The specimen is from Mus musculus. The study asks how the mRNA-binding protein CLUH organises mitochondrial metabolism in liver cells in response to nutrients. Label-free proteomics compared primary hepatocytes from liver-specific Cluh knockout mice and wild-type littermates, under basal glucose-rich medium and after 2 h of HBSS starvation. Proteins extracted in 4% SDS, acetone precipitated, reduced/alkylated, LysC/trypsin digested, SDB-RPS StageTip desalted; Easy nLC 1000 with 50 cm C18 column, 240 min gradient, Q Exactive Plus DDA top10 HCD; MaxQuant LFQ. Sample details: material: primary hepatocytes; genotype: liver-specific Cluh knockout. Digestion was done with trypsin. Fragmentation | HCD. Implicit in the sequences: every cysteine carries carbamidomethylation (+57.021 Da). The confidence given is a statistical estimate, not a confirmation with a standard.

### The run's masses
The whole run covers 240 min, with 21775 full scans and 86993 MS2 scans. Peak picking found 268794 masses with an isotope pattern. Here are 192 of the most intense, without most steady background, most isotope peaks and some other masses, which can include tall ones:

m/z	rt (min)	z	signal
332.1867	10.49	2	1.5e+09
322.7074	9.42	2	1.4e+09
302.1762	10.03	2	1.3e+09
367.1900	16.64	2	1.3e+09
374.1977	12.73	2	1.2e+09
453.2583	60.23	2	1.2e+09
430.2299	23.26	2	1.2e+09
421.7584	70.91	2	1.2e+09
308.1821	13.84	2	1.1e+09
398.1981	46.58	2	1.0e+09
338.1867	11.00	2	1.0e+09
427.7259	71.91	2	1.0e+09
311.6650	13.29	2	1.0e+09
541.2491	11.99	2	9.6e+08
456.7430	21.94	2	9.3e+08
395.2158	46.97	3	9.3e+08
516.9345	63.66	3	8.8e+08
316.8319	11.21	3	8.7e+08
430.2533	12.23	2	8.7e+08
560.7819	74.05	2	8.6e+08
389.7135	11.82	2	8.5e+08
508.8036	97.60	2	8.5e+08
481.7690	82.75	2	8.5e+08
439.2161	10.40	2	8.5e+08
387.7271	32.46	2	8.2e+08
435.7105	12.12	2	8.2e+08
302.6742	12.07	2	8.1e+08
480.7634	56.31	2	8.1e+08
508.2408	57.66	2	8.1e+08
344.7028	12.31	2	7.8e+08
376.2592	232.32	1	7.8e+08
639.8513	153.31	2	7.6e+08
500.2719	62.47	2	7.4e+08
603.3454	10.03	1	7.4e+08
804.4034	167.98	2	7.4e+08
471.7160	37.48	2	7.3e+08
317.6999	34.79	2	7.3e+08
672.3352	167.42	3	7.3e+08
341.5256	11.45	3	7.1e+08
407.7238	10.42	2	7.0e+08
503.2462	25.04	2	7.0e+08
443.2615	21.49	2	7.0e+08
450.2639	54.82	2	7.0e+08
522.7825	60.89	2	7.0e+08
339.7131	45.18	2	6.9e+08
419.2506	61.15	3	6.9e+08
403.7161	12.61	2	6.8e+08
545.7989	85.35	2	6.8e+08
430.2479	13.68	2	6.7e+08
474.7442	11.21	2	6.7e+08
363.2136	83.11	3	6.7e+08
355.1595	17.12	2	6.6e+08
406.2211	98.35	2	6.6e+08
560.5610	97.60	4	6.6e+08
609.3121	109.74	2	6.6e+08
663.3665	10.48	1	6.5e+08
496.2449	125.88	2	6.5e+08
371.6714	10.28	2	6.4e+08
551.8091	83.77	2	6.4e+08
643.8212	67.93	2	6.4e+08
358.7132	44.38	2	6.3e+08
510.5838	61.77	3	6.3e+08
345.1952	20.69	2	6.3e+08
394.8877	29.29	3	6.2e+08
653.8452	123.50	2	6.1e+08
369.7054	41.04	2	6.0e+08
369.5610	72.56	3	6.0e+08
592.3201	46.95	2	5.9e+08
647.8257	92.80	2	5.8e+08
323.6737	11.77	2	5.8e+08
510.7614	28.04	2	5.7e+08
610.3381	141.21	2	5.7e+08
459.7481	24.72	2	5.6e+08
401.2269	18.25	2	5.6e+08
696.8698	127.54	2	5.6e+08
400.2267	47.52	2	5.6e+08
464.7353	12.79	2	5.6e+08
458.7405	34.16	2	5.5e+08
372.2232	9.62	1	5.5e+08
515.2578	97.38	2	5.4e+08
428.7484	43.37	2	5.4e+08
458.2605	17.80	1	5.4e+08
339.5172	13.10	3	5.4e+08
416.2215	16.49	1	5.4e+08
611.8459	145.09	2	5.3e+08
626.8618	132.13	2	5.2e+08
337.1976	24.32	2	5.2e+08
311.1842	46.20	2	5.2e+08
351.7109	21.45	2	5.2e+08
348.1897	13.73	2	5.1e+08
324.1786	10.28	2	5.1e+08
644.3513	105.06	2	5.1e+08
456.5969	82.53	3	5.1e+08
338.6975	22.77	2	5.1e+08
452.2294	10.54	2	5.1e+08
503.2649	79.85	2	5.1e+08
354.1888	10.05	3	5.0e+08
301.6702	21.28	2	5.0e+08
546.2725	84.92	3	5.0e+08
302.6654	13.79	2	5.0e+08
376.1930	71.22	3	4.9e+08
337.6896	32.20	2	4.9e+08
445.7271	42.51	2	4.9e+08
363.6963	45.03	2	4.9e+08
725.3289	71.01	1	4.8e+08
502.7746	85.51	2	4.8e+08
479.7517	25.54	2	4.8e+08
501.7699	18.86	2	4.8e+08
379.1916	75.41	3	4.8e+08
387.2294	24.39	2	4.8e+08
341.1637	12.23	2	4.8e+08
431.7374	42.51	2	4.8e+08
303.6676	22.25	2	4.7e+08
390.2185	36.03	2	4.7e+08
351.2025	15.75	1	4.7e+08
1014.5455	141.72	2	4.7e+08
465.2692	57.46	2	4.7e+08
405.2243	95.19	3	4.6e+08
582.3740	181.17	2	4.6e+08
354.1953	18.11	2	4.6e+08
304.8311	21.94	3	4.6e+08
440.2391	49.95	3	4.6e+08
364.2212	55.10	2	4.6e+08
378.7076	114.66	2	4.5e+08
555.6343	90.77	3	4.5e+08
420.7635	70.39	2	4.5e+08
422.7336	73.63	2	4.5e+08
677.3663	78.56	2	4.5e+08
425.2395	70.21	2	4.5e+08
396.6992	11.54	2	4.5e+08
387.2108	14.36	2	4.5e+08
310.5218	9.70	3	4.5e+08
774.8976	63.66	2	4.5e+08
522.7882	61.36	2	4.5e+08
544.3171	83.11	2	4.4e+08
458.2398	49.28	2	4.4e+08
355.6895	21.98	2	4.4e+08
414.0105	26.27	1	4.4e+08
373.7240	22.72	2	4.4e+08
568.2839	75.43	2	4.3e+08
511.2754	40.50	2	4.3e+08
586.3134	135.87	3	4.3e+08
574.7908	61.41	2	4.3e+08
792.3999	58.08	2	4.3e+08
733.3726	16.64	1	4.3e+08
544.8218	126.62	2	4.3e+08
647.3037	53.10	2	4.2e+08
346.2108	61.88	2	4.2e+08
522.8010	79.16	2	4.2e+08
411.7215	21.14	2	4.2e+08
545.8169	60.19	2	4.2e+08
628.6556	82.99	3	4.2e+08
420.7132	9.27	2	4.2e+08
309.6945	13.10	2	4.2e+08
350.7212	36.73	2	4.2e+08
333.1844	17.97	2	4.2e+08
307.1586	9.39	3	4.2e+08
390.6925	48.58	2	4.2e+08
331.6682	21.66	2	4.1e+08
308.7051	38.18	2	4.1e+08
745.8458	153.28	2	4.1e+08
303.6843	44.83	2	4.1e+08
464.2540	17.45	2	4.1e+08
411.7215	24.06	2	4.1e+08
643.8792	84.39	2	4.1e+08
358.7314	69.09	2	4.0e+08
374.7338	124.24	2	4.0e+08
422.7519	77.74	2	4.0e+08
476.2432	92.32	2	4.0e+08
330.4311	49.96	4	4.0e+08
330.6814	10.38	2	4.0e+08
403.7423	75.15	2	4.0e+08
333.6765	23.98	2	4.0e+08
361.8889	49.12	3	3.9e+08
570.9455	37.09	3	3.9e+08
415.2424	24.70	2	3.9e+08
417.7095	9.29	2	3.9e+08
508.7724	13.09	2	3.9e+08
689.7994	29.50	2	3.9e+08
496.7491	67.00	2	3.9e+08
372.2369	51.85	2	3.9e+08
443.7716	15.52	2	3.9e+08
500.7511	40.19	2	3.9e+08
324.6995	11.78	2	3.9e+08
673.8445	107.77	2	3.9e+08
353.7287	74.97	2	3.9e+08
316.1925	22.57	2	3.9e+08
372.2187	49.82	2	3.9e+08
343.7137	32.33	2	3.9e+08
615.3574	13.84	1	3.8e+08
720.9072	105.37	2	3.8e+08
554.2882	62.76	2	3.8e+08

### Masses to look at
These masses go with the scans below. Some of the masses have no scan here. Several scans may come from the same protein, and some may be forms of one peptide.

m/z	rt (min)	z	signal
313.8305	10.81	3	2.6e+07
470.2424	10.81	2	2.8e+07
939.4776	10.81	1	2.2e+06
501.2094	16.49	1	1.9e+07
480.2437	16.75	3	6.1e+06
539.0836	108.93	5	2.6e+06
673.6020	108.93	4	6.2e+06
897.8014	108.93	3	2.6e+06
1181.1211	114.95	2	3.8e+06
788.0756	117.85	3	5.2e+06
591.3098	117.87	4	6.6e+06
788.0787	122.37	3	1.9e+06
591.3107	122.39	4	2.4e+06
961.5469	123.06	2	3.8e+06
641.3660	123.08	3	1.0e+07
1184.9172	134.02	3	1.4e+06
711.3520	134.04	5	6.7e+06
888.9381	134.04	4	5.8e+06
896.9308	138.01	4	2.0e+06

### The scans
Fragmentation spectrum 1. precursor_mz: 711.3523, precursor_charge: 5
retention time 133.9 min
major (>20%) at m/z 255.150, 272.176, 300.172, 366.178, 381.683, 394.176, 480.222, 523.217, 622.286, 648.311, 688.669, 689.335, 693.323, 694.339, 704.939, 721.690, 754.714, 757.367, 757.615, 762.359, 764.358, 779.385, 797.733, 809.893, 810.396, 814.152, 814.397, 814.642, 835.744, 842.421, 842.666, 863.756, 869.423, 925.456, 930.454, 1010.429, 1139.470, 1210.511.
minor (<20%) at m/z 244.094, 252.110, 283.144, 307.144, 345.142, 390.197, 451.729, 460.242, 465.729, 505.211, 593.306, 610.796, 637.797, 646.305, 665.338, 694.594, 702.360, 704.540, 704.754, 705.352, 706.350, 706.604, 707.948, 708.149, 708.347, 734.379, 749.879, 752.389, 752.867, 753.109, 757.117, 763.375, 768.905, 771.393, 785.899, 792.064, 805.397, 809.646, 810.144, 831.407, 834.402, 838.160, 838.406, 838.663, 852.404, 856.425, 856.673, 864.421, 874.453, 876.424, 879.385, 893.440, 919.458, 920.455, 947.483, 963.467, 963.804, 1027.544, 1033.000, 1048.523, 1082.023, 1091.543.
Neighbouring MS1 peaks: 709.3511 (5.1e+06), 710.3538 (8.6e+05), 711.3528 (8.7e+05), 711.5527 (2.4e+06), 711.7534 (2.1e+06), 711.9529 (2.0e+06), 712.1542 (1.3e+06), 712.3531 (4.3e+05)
What each peak is: {"307.14": "y2 +CK", "394.18": "y3 +S", "523.22": "y4 +E", "622.29": "y5 +V", "693.32": "y6 +A", "764.36": "y7 +A", "879.39": "y8 +D", "1010.43": "y9 +M", "1139.47": "y10 +E", "1210.51": "y11 +A", "688.67": "y19^3", "1082.02": "y20^2 +V", "721.69": "y20^3", "754.71": "y21^3 +V", "797.73": "y22^3 +E", "835.74": "y23^3 +N", "869.42": "y24^3 +T", "925.46": "y26^3 +PA", "963.47": "y27^3 +N", "300.17": "b2 +WI", "665.34": "b5 +DIH", "779.39": "b6 +N", "390.20": "b6^2", "876.42": "b7 +P", "947.48": "b8 +A", "1048.52": "b9 +T", "646.31": "b11^2 +NE", "705.35": "b19^3", "930.45": "b25^3", "505.21": "y4-18", "762.36": "b6-17", "381.68": "b6-17^2", "465.73": "b8-17^2", "637.80": "b11-17^2", "272.18": "a2", "707.95": "parent-17^5", "244.09": "internal NE", "252.11": "internal HN", "345.14": "internal TNE", "366.18": "internal DIH", "480.22": "internal DIHN", "708.15": "parent-17^5+i", "708.35": "parent-17^5+2i", "963.80": "y27^3+i"}
Hits: {"WIDIHNPATNEVVGRVPQSTKAEMDAAVESCK": "99%"}
Protein: Methylmalonate-semialdehyde/malonate-semialdehyde dehydrogenase [acylating], mitochondrial (Aldh6a1, Q9EQ20)

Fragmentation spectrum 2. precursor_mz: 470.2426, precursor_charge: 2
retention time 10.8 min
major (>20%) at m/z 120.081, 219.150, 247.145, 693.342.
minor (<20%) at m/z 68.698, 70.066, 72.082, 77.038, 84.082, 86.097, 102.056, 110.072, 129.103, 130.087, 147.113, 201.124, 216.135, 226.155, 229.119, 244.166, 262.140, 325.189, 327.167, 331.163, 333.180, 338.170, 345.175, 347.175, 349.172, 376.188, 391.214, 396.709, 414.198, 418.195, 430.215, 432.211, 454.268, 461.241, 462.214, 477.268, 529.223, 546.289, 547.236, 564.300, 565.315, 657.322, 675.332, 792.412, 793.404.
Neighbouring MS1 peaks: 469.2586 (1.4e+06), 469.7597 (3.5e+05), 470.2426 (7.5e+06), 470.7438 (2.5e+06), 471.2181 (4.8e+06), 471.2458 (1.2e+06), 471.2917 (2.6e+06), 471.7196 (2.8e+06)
What each peak is: {"147.11": "y1 +K", "262.14": "y2 +D", "349.17": "y3 +S", "477.27": "y4 +K", "564.30": "y5 +S", "693.34": "y6 +E", "347.18": "y6^2", "792.41": "y7 +V", "396.71": "y7^2", "247.15": "b2 +FV", "376.19": "b3 +E", "129.10": "y1-18", "130.09": "y1-17", "331.16": "y3-18", "546.29": "y5-18", "675.33": "y6-18", "338.17": "y6-18^2", "219.15": "a2", "461.24": "parent-18^2", "201.12": "internal VE-28", "216.14": "internal SK", "229.12": "internal VE", "327.17": "internal ESK-18", "345.18": "internal ESK", "418.20": "internal SKSD", "432.21": "internal ESKS", "72.08": "V immonium", "84.08": "K-17 immonium", "102.06": "E immonium", "120.08": "F immonium"}
Hits: {"FVESKSDK": "99%"}
Protein: Methylmalonate-semialdehyde/malonate-semialdehyde dehydrogenase [acylating], mitochondrial (Aldh6a1, Q9EQ20)

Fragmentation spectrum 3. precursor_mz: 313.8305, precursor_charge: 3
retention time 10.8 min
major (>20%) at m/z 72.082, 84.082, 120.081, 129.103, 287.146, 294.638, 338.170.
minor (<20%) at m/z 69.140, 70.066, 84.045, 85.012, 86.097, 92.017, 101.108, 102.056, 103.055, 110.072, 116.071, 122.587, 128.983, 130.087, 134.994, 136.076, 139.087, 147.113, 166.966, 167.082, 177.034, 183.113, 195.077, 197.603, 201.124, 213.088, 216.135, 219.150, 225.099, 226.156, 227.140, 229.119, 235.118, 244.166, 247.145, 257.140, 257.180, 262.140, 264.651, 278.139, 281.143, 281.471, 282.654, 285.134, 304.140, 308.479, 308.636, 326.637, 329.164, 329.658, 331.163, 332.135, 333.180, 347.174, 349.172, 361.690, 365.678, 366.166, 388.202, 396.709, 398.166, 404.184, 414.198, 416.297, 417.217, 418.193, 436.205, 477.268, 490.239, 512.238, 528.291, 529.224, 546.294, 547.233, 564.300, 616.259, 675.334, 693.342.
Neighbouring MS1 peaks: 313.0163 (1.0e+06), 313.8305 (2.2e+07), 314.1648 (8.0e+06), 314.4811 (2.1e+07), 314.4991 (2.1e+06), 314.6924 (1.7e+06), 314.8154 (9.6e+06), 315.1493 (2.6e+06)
The same neutral mass as scan 2, in a different charge state and at about the same time. Shared peaks include scan 2's y1, y2, y3, y4, y5, y6, y6^2 and y7^2.
What each peak is: {"147.11": "y1 +K", "262.14": "y2 +D", "349.17": "y3 +S", "477.27": "y4 +K", "564.30": "y5 +S", "282.65": "y5^2", "693.34": "y6 +E", "347.17": "y6^2", "396.71": "y7^2 +V", "247.15": "b2 +FV", "129.10": "y1-18", "130.09": "y1-17", "331.16": "y3-18", "546.29": "y5-18", "675.33": "y6-18", "338.17": "y6-18^2", "219.15": "a2", "201.12": "internal VE-28", "216.14": "internal SK", "229.12": "internal VE", "418.19": "internal SKSD", "72.08": "V immonium", "84.05": "E-18 immonium", "84.08": "K-17 immonium", "101.11": "K immonium", "102.06": "E immonium", "120.08": "F immonium"}
Hits: {"FVESKSDK": "99%"}
Protein: Methylmalonate-semialdehyde/malonate-semialdehyde dehydrogenase [acylating], mitochondrial (Aldh6a1, Q9EQ20)

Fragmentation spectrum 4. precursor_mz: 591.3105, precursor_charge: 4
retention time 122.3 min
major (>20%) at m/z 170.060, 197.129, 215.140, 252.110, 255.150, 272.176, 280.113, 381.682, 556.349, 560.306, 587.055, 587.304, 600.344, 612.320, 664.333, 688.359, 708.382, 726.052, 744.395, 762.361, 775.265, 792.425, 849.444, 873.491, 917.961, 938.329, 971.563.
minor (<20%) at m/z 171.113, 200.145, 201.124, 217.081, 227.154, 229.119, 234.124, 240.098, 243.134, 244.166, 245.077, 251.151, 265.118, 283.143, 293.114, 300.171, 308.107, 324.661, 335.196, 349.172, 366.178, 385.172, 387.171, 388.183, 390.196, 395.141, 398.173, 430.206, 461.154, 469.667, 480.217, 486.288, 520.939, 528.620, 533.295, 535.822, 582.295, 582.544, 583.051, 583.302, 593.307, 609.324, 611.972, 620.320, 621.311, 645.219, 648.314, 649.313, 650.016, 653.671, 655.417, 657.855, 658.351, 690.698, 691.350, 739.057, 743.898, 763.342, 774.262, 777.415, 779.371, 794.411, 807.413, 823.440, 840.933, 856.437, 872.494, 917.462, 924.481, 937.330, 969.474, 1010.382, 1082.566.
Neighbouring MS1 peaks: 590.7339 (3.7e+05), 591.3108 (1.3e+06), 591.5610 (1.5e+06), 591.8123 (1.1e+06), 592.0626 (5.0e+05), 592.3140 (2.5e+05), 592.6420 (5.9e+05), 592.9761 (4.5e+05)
Against scan 1, the neutral mass is about 1190.51 Da lighter. Recurring here: scan 1's b2 and b6^2. Shifted by that mass, divided by the ion's charge: that scan's y26^3 to 528.62 (y15^3 here).
What each peak is: {"335.20": "y3 +STK", "560.31": "y5 +PQ", "872.49": "y8 +GRV", "971.56": "y9 +V", "486.29": "y9^2", "535.82": "y10^2 +V", "600.34": "y11^2 +E", "657.86": "y12^2 +N[Deamidated]", "708.38": "y13^2 +T", "743.90": "y14^2 +A", "792.43": "y15^2 +P", "528.62": "y15^3", "849.44": "y16^2 +N", "917.96": "y17^2 +H", "612.32": "y17^3", "650.02": "y18^3 +I", "688.36": "y19^3 +D", "726.05": "y20^3 +I", "300.17": "b2 +WI", "390.20": "b6^2", "840.93": "y16-17^2", "762.36": "b6-17", "381.68": "b6-17^2", "430.21": "b7-17^2", "272.18": "a2", "587.06": "parent-17^4", "197.13": "internal VP", "201.12": "internal ID-28", "217.08": "internal TN[Deamidated]", "229.12": "internal ID", "245.08": "internal N[Deamidated]E", "251.15": "internal IH", "252.11": "internal HN", "283.14": "internal NPA", "366.18": "internal DIH", "385.17": "internal PATN[Deamidated]", "480.22": "internal DIHN", "587.30": "parent-17^4+i", "658.35": "y12^2+i", "744.40": "y14^2+i"}
Hits: {"WIDIHNPATN[Deamidated]EVVGRVPQSTK": "99%"}
Protein: Methylmalonate-semialdehyde/malonate-semialdehyde dehydrogenase [acylating], mitochondrial (Aldh6a1, Q9EQ20)

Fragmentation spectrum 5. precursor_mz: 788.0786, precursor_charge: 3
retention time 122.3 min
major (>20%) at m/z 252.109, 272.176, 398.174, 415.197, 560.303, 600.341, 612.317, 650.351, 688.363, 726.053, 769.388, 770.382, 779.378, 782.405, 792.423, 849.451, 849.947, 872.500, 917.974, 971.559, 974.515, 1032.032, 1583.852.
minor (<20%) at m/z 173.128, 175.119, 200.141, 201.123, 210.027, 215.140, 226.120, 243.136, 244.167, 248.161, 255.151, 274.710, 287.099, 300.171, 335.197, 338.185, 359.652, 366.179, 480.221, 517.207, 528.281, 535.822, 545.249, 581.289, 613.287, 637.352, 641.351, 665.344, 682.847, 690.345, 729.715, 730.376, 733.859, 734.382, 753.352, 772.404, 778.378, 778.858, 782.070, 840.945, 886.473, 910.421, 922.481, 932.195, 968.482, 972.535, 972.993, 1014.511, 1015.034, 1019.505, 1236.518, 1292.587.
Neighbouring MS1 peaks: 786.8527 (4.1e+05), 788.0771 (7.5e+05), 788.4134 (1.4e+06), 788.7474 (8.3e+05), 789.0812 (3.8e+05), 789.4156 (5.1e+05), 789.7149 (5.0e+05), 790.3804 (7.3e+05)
Same neutral mass as scan 4, at another charge and at about the same time. Recurring here: that scan's y8, y9, y10^2, y11^2, y15^2, y16^2, y17^2 and y20^3.
What each peak is: {"248.16": "y2 +TK", "335.20": "y3 +S", "560.30": "y5 +PQ", "872.50": "y8 +GRV", "971.56": "y9 +V", "535.82": "y10^2 +V", "600.34": "y11^2 +E", "1583.85": "y15", "792.42": "y15^2", "849.45": "y16^2 +N", "917.97": "y17^2 +H", "974.52": "y18^2 +I", "1032.03": "y19^2 +D", "726.05": "y20^3 +I", "300.17": "b2 +WI", "415.20": "b3 +D", "528.28": "b4 +I", "665.34": "b5 +H", "779.38": "b6 +N", "1292.59": "b11", "1014.51": "b18^2", "641.35": "y6-18", "840.95": "y16-17^2", "272.18": "a2", "782.07": "parent-18^3", "782.41": "parent-17^3", "226.12": "internal PQ", "252.11": "internal HN", "366.18": "internal DIH", "480.22": "internal DIHN", "613.29": "internal PATN[Deamidated]EV", "849.95": "y16^2+i"}
Hits: {"WIDIHNPATN[Deamidated]EVVGRVPQSTK": "95%"}
Protein: Methylmalonate-semialdehyde/malonate-semialdehyde dehydrogenase [acylating], mitochondrial (Aldh6a1, Q9EQ20)

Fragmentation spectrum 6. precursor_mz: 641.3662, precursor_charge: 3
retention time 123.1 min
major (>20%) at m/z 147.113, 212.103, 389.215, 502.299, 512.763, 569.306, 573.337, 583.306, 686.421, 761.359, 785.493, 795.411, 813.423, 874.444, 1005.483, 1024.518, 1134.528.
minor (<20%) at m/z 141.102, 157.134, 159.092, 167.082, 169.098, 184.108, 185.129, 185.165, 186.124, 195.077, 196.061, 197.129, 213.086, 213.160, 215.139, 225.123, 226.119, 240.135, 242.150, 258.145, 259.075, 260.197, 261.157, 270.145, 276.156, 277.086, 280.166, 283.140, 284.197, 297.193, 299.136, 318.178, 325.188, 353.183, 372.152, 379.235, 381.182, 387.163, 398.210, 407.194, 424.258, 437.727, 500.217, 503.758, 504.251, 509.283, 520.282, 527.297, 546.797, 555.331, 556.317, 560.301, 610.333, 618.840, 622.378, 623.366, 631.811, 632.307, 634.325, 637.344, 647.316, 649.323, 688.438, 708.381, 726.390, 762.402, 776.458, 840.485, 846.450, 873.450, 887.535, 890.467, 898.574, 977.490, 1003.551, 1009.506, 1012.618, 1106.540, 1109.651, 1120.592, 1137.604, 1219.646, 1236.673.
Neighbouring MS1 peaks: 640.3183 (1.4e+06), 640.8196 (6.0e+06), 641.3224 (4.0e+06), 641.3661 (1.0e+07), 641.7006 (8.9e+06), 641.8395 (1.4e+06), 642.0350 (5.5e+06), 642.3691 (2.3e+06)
What each peak is: {"147.11": "y1 +K", "261.16": "y2 +N", "318.18": "y3 +G", "389.22": "y4 +A", "502.30": "y5 +L", "573.34": "y6 +A", "686.42": "y7 +I", "785.49": "y8 +V", "898.57": "y9 +I", "1012.62": "y10 +N", "776.46": "y15^2", "840.49": "y16^2 +Q", "527.30": "b4", "726.39": "b6 +QA", "813.42": "b7 +S", "1024.52": "b9 +PN", "512.76": "b9^2", "1137.60": "b10 +I", "569.31": "b10^2", "1236.67": "b11 +V", "618.84": "b11^2", "225.12": "b2-18", "353.18": "b3-18", "509.28": "b4-18", "637.34": "b5-18", "708.38": "b6-18", "795.41": "b7-18", "398.21": "b7-18^2", "503.76": "b9-18^2", "504.25": "b9-17^2", "560.30": "b10-18^2", "1219.65": "b11-17", "610.33": "b11-17^2", "215.14": "a2", "157.13": "internal IA-28", "184.11": "internal PN-28", "185.13": "internal IA", "185.17": "internal IV-28", "212.10": "internal PN", "213.16": "internal IV", "242.15": "internal LQ", "284.20": "internal VIA", "299.14": "internal SPN", "325.19": "internal PNI", "424.26": "internal PNIV"}
Hits: {"ELQRQASPNIVIALAGNK": "99%"}
Protein: Ras-related protein Rab-5C (Rab5c, P35278)
Likely also present: DRDFLNLMEK (2+, m/z 640.82): y2 276.16, b3 387.16, y3 407.19, y4 520.28, y5 634.33, b5 647.32, b6 761.36, b7 874.44, b8 1005.48, y8 1009.51, b9 1134.53

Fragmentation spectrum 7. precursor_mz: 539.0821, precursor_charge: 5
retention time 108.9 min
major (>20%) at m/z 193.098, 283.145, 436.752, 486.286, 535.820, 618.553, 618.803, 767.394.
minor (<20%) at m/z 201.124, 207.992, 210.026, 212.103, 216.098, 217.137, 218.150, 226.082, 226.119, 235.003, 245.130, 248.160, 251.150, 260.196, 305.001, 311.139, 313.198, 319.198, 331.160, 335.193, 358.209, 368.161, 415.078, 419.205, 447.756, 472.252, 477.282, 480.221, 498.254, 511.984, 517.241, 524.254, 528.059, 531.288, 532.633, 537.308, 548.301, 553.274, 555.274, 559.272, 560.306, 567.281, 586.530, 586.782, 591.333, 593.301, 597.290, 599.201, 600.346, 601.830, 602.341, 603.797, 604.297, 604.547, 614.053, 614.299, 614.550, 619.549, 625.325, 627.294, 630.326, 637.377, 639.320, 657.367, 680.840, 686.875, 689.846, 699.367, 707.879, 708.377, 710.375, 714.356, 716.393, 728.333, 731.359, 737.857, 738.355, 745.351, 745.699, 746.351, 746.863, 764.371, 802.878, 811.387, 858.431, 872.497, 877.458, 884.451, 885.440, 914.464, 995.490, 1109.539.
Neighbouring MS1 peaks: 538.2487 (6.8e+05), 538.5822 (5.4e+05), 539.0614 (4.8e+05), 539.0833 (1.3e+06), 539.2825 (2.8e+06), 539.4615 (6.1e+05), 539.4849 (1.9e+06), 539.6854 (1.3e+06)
Compared with scan 5, this peptide measures about 329.16 Da heavier. Shared peaks include scan 5's y2, y3, y5, y8, y10^2 and y11^2.
What each peak is: {"248.16": "y2 +TK", "335.19": "y3 +S", "560.31": "y5 +PQ", "872.50": "y8 +GRV", "436.75": "y8^2", "486.29": "y9^2 +V", "535.82": "y10^2 +V", "600.35": "y11^2 +E", "657.37": "y12^2 +N", "707.88": "y13^2 +T", "472.25": "y13^3", "331.16": "b3 +SDK", "517.24": "b4 +W", "630.33": "b5 +I", "745.35": "b6 +D", "858.43": "b7 +I", "995.49": "b8 +H", "498.25": "b8^2", "1109.54": "b9 +N", "555.27": "b9^2", "603.80": "b10^2 +P", "639.32": "b11^2 +A", "689.85": "b12^2 +T", "746.86": "b13^2 +N", "811.39": "b14^2 +E", "477.28": "y9-18^2", "591.33": "y11-18^2", "699.37": "y13-17^2", "728.33": "b6-17", "680.84": "b12-18^2", "737.86": "b13-18^2", "738.36": "b13-17^2", "802.88": "b14-17^2", "313.20": "internal VGR", "480.22": "internal DIHN", "604.30": "b10^2+i", "708.38": "y13^2+i"}
Hits: {"SDKWIDIHNPATNEVVGRVPQSTK": "99%"}
Protein: Methylmalonate-semialdehyde/malonate-semialdehyde dehydrogenase [acylating], mitochondrial (Aldh6a1, Q9EQ20)

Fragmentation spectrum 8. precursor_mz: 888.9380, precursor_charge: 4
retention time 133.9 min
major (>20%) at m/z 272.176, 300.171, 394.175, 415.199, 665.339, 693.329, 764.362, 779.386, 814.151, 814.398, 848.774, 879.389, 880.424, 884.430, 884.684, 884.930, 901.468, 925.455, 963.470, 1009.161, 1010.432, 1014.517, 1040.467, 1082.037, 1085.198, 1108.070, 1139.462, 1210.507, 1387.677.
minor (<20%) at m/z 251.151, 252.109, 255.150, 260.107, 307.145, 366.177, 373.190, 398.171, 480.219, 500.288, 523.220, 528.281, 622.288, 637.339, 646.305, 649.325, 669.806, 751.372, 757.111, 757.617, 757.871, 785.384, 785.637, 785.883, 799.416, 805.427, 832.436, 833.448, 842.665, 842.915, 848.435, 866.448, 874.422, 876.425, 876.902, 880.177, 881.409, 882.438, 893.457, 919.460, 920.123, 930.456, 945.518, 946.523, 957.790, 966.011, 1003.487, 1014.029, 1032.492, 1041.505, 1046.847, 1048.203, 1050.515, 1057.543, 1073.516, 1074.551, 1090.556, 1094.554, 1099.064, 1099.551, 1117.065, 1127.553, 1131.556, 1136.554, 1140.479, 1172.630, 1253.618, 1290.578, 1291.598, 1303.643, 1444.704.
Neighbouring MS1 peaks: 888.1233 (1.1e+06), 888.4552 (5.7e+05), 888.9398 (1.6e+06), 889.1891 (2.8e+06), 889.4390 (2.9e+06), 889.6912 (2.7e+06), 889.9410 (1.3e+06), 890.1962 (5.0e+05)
The same neutral mass as scan 1, in a different charge state and at about the same time. The peaks in common include that scan's y7, y8, y9, y10, y11, y20^2, y26^3 and y27^3.
What each peak is: {"307.15": "y2 +CK", "394.18": "y3 +S", "523.22": "y4 +E", "622.29": "y5 +V", "693.33": "y6 +A", "764.36": "y7 +A", "879.39": "y8 +D", "1010.43": "y9 +M", "1139.46": "y10 +E", "1210.51": "y11 +A", "669.81": "y12^2 +K", "1032.49": "y19^2", "1082.04": "y20^2 +V", "1131.56": "y21^2 +V", "1303.64": "y24^2 +TNE", "1387.68": "y26^2 +PA", "925.46": "y26^3", "1444.70": "y27^2 +N", "963.47": "y27^3", "1009.16": "y28^3 +H", "1046.85": "y29^3 +I", "1085.20": "y30^3 +D", "814.15": "y30^4", "300.17": "b2 +WI", "415.20": "b3 +D", "528.28": "b4 +I", "665.34": "b5 +H", "779.39": "b6 +N", "876.43": "b7 +P", "1291.60": "b11", "646.31": "b11^2", "901.47": "b16^2", "1014.03": "b18^2 +PQ", "1057.54": "b19^2 +S", "1108.07": "b20^2 +T", "805.43": "b22^3 +KA", "848.44": "b23^3 +E", "930.46": "b25^3 +MD", "1073.52": "y20-17^2", "1099.06": "b20-18^2", "1099.55": "b20-17^2", "272.18": "a2", "500.29": "a4", "884.43": "parent-18^4", "884.68": "parent-17^4", "251.15": "internal IH", "252.11": "internal HN", "366.18": "internal DIH", "480.22": "internal DIHN", "814.40": "y30^4+i", "848.77": "b23^3+i", "884.93": "parent-17^4+i"}
Hits: {"WIDIHNPATNEVVGRVPQSTKAEMDAAVESCK": "99%"}
Protein: Methylmalonate-semialdehyde/malonate-semialdehyde dehydrogenase [acylating], mitochondrial (Aldh6a1, Q9EQ20)

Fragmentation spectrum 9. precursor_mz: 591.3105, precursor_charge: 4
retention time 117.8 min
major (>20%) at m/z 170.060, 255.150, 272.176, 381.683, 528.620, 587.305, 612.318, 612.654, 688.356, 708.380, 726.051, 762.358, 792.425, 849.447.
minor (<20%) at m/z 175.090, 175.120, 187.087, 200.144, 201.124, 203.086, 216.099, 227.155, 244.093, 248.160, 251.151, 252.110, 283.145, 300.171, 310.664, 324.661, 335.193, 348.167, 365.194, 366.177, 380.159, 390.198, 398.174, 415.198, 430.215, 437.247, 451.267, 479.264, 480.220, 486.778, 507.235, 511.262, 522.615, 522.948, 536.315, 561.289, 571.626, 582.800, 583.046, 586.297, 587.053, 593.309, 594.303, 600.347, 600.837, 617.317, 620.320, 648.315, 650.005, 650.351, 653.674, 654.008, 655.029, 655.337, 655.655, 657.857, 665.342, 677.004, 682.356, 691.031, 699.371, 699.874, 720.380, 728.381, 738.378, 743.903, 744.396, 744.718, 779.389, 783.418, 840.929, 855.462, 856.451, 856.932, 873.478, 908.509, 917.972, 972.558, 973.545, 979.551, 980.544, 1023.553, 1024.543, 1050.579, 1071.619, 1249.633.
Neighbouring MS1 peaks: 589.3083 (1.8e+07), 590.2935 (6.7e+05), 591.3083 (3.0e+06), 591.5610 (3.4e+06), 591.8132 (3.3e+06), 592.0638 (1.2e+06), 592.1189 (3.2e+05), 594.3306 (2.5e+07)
Same precursor as scan 4, but 5 min earlier. A modification may sit on another residue here, which would move the fragments between the two sites. The peaks in common include scan 4's y15^2, y15^3, y16^2, y17^2, y17^3, y18^3, y19^3 and y20^3.
What each peak is: {"248.16": "y2 +TK", "335.19": "y3 +S", "561.29": "y5 +PQ[Deamidated]", "873.48": "y8 +GRV", "437.25": "y8^2", "972.56": "y9 +V", "486.78": "y9^2", "1071.62": "y10 +V", "536.32": "y10^2", "600.84": "y11^2 +E", "657.86": "y12^2 +N", "708.38": "y13^2 +T", "743.90": "y14^2 +A", "792.43": "y15^2 +P", "528.62": "y15^3", "849.45": "y16^2 +N", "917.97": "y17^2 +H", "612.32": "y17^3", "650.01": "y18^3 +I", "688.36": "y19^3 +D", "726.05": "y20^3 +I", "300.17": "b2 +WI", "415.20": "b3 +D", "665.34": "b5 +IH", "779.39": "b6 +N", "390.20": "b6^2", "855.46": "y8-18", "856.45": "y8-17", "699.37": "y13-18^2", "699.87": "y13-17^2", "783.42": "y15-18^2", "840.93": "y16-17^2", "762.36": "b6-17", "381.68": "b6-17^2", "430.22": "b7-17^2", "272.18": "a2", "587.05": "parent-17^4", "216.10": "internal TN", "244.09": "internal NE", "251.15": "internal IH", "252.11": "internal HN", "365.19": "internal IHN", "366.18": "internal DIH", "479.26": "internal IDIH", "480.22": "internal DIHN", "587.31": "parent-17^4+i", "612.65": "y17^3+i"}
Hits: {"WIDIHNPATNEVVGRVPQ[Deamidated]STK": "98%"}
Protein: Methylmalonate-semialdehyde/malonate-semialdehyde dehydrogenase [acylating], mitochondrial (Aldh6a1, Q9EQ20)

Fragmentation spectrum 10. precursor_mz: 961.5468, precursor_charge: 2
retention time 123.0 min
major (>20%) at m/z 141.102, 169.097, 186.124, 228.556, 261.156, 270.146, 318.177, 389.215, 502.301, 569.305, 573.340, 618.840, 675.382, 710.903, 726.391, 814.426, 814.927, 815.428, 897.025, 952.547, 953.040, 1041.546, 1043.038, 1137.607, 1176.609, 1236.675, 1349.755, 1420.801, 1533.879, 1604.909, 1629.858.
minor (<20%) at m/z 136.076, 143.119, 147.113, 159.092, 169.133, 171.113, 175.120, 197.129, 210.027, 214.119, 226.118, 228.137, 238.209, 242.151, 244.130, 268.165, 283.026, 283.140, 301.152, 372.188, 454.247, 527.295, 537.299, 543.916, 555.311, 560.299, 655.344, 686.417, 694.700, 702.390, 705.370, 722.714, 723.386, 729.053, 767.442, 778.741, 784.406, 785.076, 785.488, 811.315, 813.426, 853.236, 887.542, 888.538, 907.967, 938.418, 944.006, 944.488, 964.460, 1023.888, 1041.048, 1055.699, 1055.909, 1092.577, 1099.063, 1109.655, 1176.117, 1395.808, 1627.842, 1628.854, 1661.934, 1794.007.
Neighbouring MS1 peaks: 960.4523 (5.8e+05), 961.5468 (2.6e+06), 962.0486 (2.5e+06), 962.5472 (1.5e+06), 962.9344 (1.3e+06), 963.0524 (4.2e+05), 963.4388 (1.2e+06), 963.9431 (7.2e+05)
The same neutral mass as scan 6, at another charge and at about the same time. Shared peaks include that scan's y1, y2, y3, y4, y5, y6, y7 and y8.
What each peak is: {"147.11": "y1 +K", "261.16": "y2 +N", "318.18": "y3 +G", "389.22": "y4 +A", "502.30": "y5 +L", "573.34": "y6 +A", "686.42": "y7 +I", "785.49": "y8 +V", "1395.81": "y14", "897.03": "y17^2 +LQR", "527.30": "b4", "726.39": "b6 +QA", "813.43": "b7 +S", "1137.61": "b10 +PNI", "569.31": "b10^2", "1236.68": "b11 +V", "618.84": "b11^2", "1349.76": "b12 +I", "675.38": "b12^2", "1420.80": "b13 +A", "710.90": "b13^2", "1533.88": "b14 +L", "767.44": "b14^2", "1604.91": "b15 +A", "1661.93": "b16 +G", "244.13": "y2-17", "301.15": "y3-17", "372.19": "y4-17", "560.30": "b10-18^2", "702.39": "b13-17^2", "952.55": "parent-18^2", "953.04": "parent-17^2", "228.14": "internal NI", "242.15": "internal LQ"}
Hits: {"ELQRQASPNIVIALAGNK": "99%"}
Protein: Ras-related protein Rab-5C (Rab5c, P35278)

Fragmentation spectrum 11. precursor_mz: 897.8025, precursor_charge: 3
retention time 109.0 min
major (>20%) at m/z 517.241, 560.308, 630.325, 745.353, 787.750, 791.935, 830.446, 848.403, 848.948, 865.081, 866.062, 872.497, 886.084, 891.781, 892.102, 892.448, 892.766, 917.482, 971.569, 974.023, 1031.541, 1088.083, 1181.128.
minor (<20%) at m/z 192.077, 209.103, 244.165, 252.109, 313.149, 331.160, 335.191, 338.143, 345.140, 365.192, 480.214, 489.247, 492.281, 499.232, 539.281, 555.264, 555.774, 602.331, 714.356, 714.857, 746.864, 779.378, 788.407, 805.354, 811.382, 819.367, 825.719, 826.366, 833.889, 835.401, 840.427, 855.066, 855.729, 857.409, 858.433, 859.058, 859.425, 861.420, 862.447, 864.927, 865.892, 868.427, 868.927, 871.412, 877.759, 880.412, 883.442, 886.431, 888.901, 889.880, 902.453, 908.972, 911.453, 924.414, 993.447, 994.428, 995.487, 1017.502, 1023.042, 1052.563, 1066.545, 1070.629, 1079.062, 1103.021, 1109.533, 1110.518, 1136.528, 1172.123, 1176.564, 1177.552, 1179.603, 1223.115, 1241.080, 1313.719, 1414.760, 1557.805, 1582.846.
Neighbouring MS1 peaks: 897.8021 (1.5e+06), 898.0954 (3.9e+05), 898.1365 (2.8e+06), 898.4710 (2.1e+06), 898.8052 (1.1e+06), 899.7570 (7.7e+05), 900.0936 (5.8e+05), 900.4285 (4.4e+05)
The same neutral mass as scan 7, at another charge and at about the same time. The peaks in common include that scan's b8, b9, b9^2, b13^2, b14^2, y3, y5 and y8.
What each peak is: {"335.19": "y3 +STK", "560.31": "y5 +PQ", "872.50": "y8 +GRV", "971.57": "y9 +V", "1070.63": "y10 +V", "1313.72": "y12 +NE", "1414.76": "y13 +T", "1582.85": "y15 +PA", "791.94": "y15^2", "848.95": "y16^2 +N", "917.48": "y17^2 +H", "974.02": "y18^2 +I", "1031.54": "y19^2 +D", "1088.08": "y20^2 +I", "1181.13": "y21^2 +W", "787.75": "y21^3", "331.16": "b3 +SDK", "517.24": "b4 +W", "630.33": "b5 +I", "745.35": "b6 +D", "858.43": "b7 +I", "995.49": "b8 +H", "1109.53": "b9 +N", "555.26": "b9^2", "746.86": "b13^2", "811.38": "b14^2 +E", "1066.55": "b19^2", "908.97": "y17-17^2", "1023.04": "y19-17^2", "1079.06": "y20-18^2", "1172.12": "y21-18^2", "313.15": "b3-18", "499.23": "b4-18", "840.43": "b7-18", "489.25": "b8-18^2", "602.33": "a5", "830.45": "a7", "891.78": "parent-18^3", "252.11": "internal HN", "345.14": "internal TNE", "365.19": "internal IHN"}
Hits: {"SDKWIDIHNPATNEVVGRVPQSTK": "99%"}
Protein: Methylmalonate-semialdehyde/malonate-semialdehyde dehydrogenase [acylating], mitochondrial (Aldh6a1, Q9EQ20)

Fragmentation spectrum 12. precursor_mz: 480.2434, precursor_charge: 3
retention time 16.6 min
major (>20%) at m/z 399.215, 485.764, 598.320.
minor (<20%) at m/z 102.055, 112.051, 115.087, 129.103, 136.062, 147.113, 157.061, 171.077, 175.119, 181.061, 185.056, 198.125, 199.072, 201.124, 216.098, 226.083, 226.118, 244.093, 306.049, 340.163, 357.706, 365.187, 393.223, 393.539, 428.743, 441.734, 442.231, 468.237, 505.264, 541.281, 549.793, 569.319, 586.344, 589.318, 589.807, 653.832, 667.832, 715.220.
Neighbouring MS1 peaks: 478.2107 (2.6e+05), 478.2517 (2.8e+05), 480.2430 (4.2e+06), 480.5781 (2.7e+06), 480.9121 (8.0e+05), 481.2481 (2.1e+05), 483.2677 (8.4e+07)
What each peak is: {"175.12": "y1 +R", "586.34": "y5", "357.71": "y7^2 +GA", "393.22": "y8^2 +A", "428.74": "y9^2 +A", "485.76": "y10^2 +N", "549.79": "y11^2 +Q", "598.32": "y12^2 +P", "399.22": "y12^3", "442.23": "y13^3 +E", "244.09": "b2 +NE", "569.32": "y5-17", "541.28": "y11-17^2", "589.32": "y12-18^2", "589.81": "y12-17^2", "653.83": "y13-18^2", "226.08": "b2-18", "216.10": "a2", "198.13": "internal PQ-28", "226.12": "internal PQ", "340.16": "internal PQN", "102.06": "E immonium"}
Hits: {"NEPQNAAGAPGRTR": "99%"}
Protein: Ras-related protein Rab-5C (Rab5c, P35278)

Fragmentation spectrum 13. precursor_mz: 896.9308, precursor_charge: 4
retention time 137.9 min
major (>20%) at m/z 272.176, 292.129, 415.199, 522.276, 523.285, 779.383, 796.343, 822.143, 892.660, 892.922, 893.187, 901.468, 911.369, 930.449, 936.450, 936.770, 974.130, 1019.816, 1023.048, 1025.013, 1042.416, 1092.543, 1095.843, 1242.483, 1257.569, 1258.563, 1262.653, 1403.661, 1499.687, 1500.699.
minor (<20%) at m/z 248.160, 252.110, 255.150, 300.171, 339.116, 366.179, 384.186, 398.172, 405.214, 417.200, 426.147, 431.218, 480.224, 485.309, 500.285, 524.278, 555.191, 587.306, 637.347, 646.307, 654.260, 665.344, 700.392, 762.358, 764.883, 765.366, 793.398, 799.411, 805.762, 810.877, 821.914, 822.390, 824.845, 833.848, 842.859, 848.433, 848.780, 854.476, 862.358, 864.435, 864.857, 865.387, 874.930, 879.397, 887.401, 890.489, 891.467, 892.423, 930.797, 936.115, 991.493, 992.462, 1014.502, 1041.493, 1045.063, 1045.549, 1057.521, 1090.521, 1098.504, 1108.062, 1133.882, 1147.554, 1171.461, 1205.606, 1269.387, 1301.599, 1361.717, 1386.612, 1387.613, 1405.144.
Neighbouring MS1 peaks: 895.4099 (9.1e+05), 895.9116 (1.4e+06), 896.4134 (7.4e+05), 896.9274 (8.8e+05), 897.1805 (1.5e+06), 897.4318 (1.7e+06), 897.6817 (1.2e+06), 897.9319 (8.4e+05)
What each peak is: no assignments
Hits: unknown

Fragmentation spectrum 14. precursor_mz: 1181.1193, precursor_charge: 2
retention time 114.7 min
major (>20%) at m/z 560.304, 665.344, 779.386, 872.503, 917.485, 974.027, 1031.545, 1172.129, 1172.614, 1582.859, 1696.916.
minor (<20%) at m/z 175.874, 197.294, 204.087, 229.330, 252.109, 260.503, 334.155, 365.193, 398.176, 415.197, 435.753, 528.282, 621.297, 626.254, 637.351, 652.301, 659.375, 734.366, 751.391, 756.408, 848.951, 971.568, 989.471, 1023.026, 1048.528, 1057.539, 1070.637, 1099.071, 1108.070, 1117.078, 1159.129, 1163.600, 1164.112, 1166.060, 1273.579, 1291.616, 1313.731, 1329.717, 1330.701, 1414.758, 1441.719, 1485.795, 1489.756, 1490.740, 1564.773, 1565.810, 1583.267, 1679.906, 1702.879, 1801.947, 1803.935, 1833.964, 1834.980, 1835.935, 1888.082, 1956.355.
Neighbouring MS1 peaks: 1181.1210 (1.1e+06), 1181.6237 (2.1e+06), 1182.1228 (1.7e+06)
Compared with scan 4, the neutral mass is about 0.99 Da lighter. Shared peaks include scan 4's y5, y8 and y9. Moved by the same mass, divided by the ion's charge: scan 4's y16^2 to 848.95, y17^2 to 917.49.
What each peak is: {"560.30": "y5", "659.38": "y6 +V", "872.50": "y8 +GR", "971.57": "y9 +V", "1070.64": "y10 +V", "1313.73": "y12 +NE", "1414.76": "y13 +T", "1485.80": "y14 +A", "1582.86": "y15 +P", "1696.92": "y16 +N", "848.95": "y16^2", "1833.96": "y17 +H", "917.49": "y17^2", "974.03": "y18^2 +I", "1031.55": "y19^2 +D", "415.20": "b3 +WID", "528.28": "b4 +I", "665.34": "b5 +H", "779.39": "b6 +N", "1048.53": "b9 +PAT", "1291.62": "b11 +NE", "1489.76": "b13 +VV", "1702.88": "b15 +GR", "1801.95": "b16 +V", "1057.54": "b19^2 +PQS", "1108.07": "b20^2 +T", "1565.81": "y15-17", "1023.03": "y19-17^2", "1273.58": "b11-18", "1099.07": "b20-18^2", "637.35": "a5", "751.39": "a6", "1172.13": "parent-18^2", "1172.61": "parent-17^2", "252.11": "internal HN", "365.19": "internal IHN", "1834.98": "y17+i"}
Hits: {"WIDIHNPATNEVVGRVPQSTK": "99%"}
Protein: Methylmalonate-semialdehyde/malonate-semialdehyde dehydrogenase [acylating], mitochondrial (Aldh6a1, Q9EQ20)

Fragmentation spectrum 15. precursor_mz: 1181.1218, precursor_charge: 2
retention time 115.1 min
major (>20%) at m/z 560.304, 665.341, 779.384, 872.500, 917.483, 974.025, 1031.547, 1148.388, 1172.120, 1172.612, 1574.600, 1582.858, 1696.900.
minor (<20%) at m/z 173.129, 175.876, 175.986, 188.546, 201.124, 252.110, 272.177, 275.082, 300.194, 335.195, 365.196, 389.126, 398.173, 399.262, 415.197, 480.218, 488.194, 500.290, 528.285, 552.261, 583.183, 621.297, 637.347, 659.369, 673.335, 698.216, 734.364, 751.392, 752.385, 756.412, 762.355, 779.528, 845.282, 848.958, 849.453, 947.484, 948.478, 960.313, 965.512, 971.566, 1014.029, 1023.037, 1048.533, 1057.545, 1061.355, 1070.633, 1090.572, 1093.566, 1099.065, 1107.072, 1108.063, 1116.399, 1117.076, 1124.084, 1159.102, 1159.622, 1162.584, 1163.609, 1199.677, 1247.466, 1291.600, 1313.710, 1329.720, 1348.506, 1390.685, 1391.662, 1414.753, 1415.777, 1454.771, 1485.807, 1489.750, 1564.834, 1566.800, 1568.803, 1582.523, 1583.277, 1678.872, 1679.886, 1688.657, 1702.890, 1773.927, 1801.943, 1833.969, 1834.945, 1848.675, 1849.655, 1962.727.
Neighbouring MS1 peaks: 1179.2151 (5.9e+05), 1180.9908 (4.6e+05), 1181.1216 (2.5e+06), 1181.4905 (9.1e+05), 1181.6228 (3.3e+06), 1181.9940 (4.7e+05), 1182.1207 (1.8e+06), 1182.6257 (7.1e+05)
Same precursor as scan 14 and at about the same time. The peaks in common include scan 14's y14, y15, y16, y16^2, y17, y17^2, y18^2 and y19^2.
What each peak is: {"335.20": "y3 +STK", "560.30": "y5 +PQ", "659.37": "y6 +V", "872.50": "y8 +GR", "971.57": "y9 +V", "1070.63": "y10 +V", "1199.68": "y11 +E", "1313.71": "y12 +N", "1414.75": "y13 +T", "1485.81": "y14 +A", "1582.86": "y15 +P", "1696.90": "y16 +N", "848.96": "y16^2", "1833.97": "y17 +H", "917.48": "y17^2", "974.03": "y18^2 +I", "1031.55": "y19^2 +D", "415.20": "b3 +WID", "528.29": "b4 +I", "665.34": "b5 +H", "779.38": "b6 +N", "947.48": "b8 +PA", "1048.53": "b9 +T", "1162.58": "b10 +N", "1291.60": "b11 +E", "1390.69": "b12 +V", "1489.75": "b13 +V", "1702.89": "b15 +GR", "1801.94": "b16 +V", "1014.03": "b18^2 +PQ", "1057.55": "b19^2 +S", "1108.06": "b20^2 +T", "1564.83": "y15-18", "1678.87": "y16-18", "1679.89": "y16-17", "965.51": "y18-17^2", "1023.04": "y19-17^2", "762.36": "b6-17", "1099.07": "b20-18^2", "272.18": "a2", "500.29": "a4", "637.35": "a5", "751.39": "a6", "1172.12": "parent-18^2", "1172.61": "parent-17^2", "252.11": "internal HN", "365.20": "internal IHN", "480.22": "internal DIHN"}
Hits: {"WIDIHNPATNEVVGRVPQSTK": "99%"}
Protein: Methylmalonate-semialdehyde/malonate-semialdehyde dehydrogenase [acylating], mitochondrial (Aldh6a1, Q9EQ20)

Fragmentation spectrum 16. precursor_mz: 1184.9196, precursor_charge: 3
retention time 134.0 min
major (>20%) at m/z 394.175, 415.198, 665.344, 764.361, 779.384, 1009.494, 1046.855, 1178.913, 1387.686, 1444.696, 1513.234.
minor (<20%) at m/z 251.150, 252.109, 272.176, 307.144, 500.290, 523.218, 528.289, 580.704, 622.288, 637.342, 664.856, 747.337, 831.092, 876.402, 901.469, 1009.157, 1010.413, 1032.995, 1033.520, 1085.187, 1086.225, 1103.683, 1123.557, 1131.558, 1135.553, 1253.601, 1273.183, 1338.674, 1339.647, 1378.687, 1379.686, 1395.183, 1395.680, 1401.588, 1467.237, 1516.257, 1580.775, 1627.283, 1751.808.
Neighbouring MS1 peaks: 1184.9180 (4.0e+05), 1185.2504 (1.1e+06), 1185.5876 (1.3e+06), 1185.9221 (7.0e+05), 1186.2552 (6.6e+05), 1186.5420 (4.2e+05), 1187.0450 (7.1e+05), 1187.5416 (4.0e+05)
The same neutral mass as scan 1, at another charge and at about the same time. Shared peaks include that scan's b5, b6, y2, y3, y4, y5, y7 and y9.
What each peak is: {"307.14": "y2 +CK", "394.18": "y3 +S", "523.22": "y4 +E", "622.29": "y5 +V", "764.36": "y7 +AA", "1010.41": "y9 +MD", "1751.81": "y16", "876.40": "y16^2", "1131.56": "y21^2", "1387.69": "y26^2", "1444.70": "y27^2 +N", "1513.23": "y28^2 +H", "1046.86": "y29^3 +I", "1627.28": "y30^2 +D", "1085.19": "y30^3", "415.20": "b3 +WID", "528.29": "b4 +I", "665.34": "b5 +H", "779.38": "b6 +N", "901.47": "b16^2", "1395.18": "b25^2", "747.34": "y7-17", "1378.69": "y26-18^2", "272.18": "a2", "500.29": "a4", "637.34": "a5", "1178.91": "parent-18^3", "251.15": "internal IH", "252.11": "internal HN", "1395.68": "b25^2+i"}
Hits: {"WIDIHNPATNEVVGRVPQSTKAEMDAAVESCK": "90%"}
Protein: Methylmalonate-semialdehyde/malonate-semialdehyde dehydrogenase [acylating], mitochondrial (Aldh6a1, Q9EQ20)

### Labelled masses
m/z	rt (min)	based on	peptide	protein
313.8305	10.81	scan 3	FVESKSDK	Aldh6a1
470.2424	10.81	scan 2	FVESKSDK	Aldh6a1
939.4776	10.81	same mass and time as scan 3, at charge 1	FVESKSDK	Aldh6a1
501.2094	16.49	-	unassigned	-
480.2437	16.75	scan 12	NEPQNAAGAPGRTR	Rab5c
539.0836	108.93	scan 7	SDKWIDIHNPATNEVVGRVPQSTK	Aldh6a1
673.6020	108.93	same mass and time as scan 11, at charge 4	SDKWIDIHNPATNEVVGRVPQSTK	Aldh6a1
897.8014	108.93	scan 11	SDKWIDIHNPATNEVVGRVPQSTK	Aldh6a1
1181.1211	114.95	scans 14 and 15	WIDIHNPATNEVVGRVPQSTK	Aldh6a1
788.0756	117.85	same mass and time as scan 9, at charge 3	WIDIHNPATNEVVGRVPQ[Deamidated]STK	Aldh6a1
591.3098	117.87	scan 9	WIDIHNPATNEVVGRVPQ[Deamidated]STK	Aldh6a1
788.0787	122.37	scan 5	WIDIHNPATN[Deamidated]EVVGRVPQSTK	Aldh6a1
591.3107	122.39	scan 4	WIDIHNPATN[Deamidated]EVVGRVPQSTK	Aldh6a1
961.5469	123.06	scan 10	ELQRQASPNIVIALAGNK	Rab5c
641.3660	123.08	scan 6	ELQRQASPNIVIALAGNK	Rab5c
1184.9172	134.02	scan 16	WIDIHNPATNEVVGRVPQSTKAEMDAAVESCK	Aldh6a1
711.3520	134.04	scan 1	WIDIHNPATNEVVGRVPQSTKAEMDAAVESCK	Aldh6a1
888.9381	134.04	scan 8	WIDIHNPATNEVVGRVPQSTKAEMDAAVESCK	Aldh6a1
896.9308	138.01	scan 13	unassigned	-

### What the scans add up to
- Scans 1, 2, 3, 4, 5, 7, 8, 9, 11, 14, 15 and 16: 4 peptides of Methylmalonate-semialdehyde/malonate-semialdehyde dehydrogenase [acylating], mitochondrial (Aldh6a1, Q9EQ20). These scans cover residues 48-87 of its 535 residues.
- Scans 6, 10 and 12: 2 peptides of Ras-related protein Rab-5C (Rab5c, P35278). These scans cover residues 118-135 and 185-198 of its 216 residues.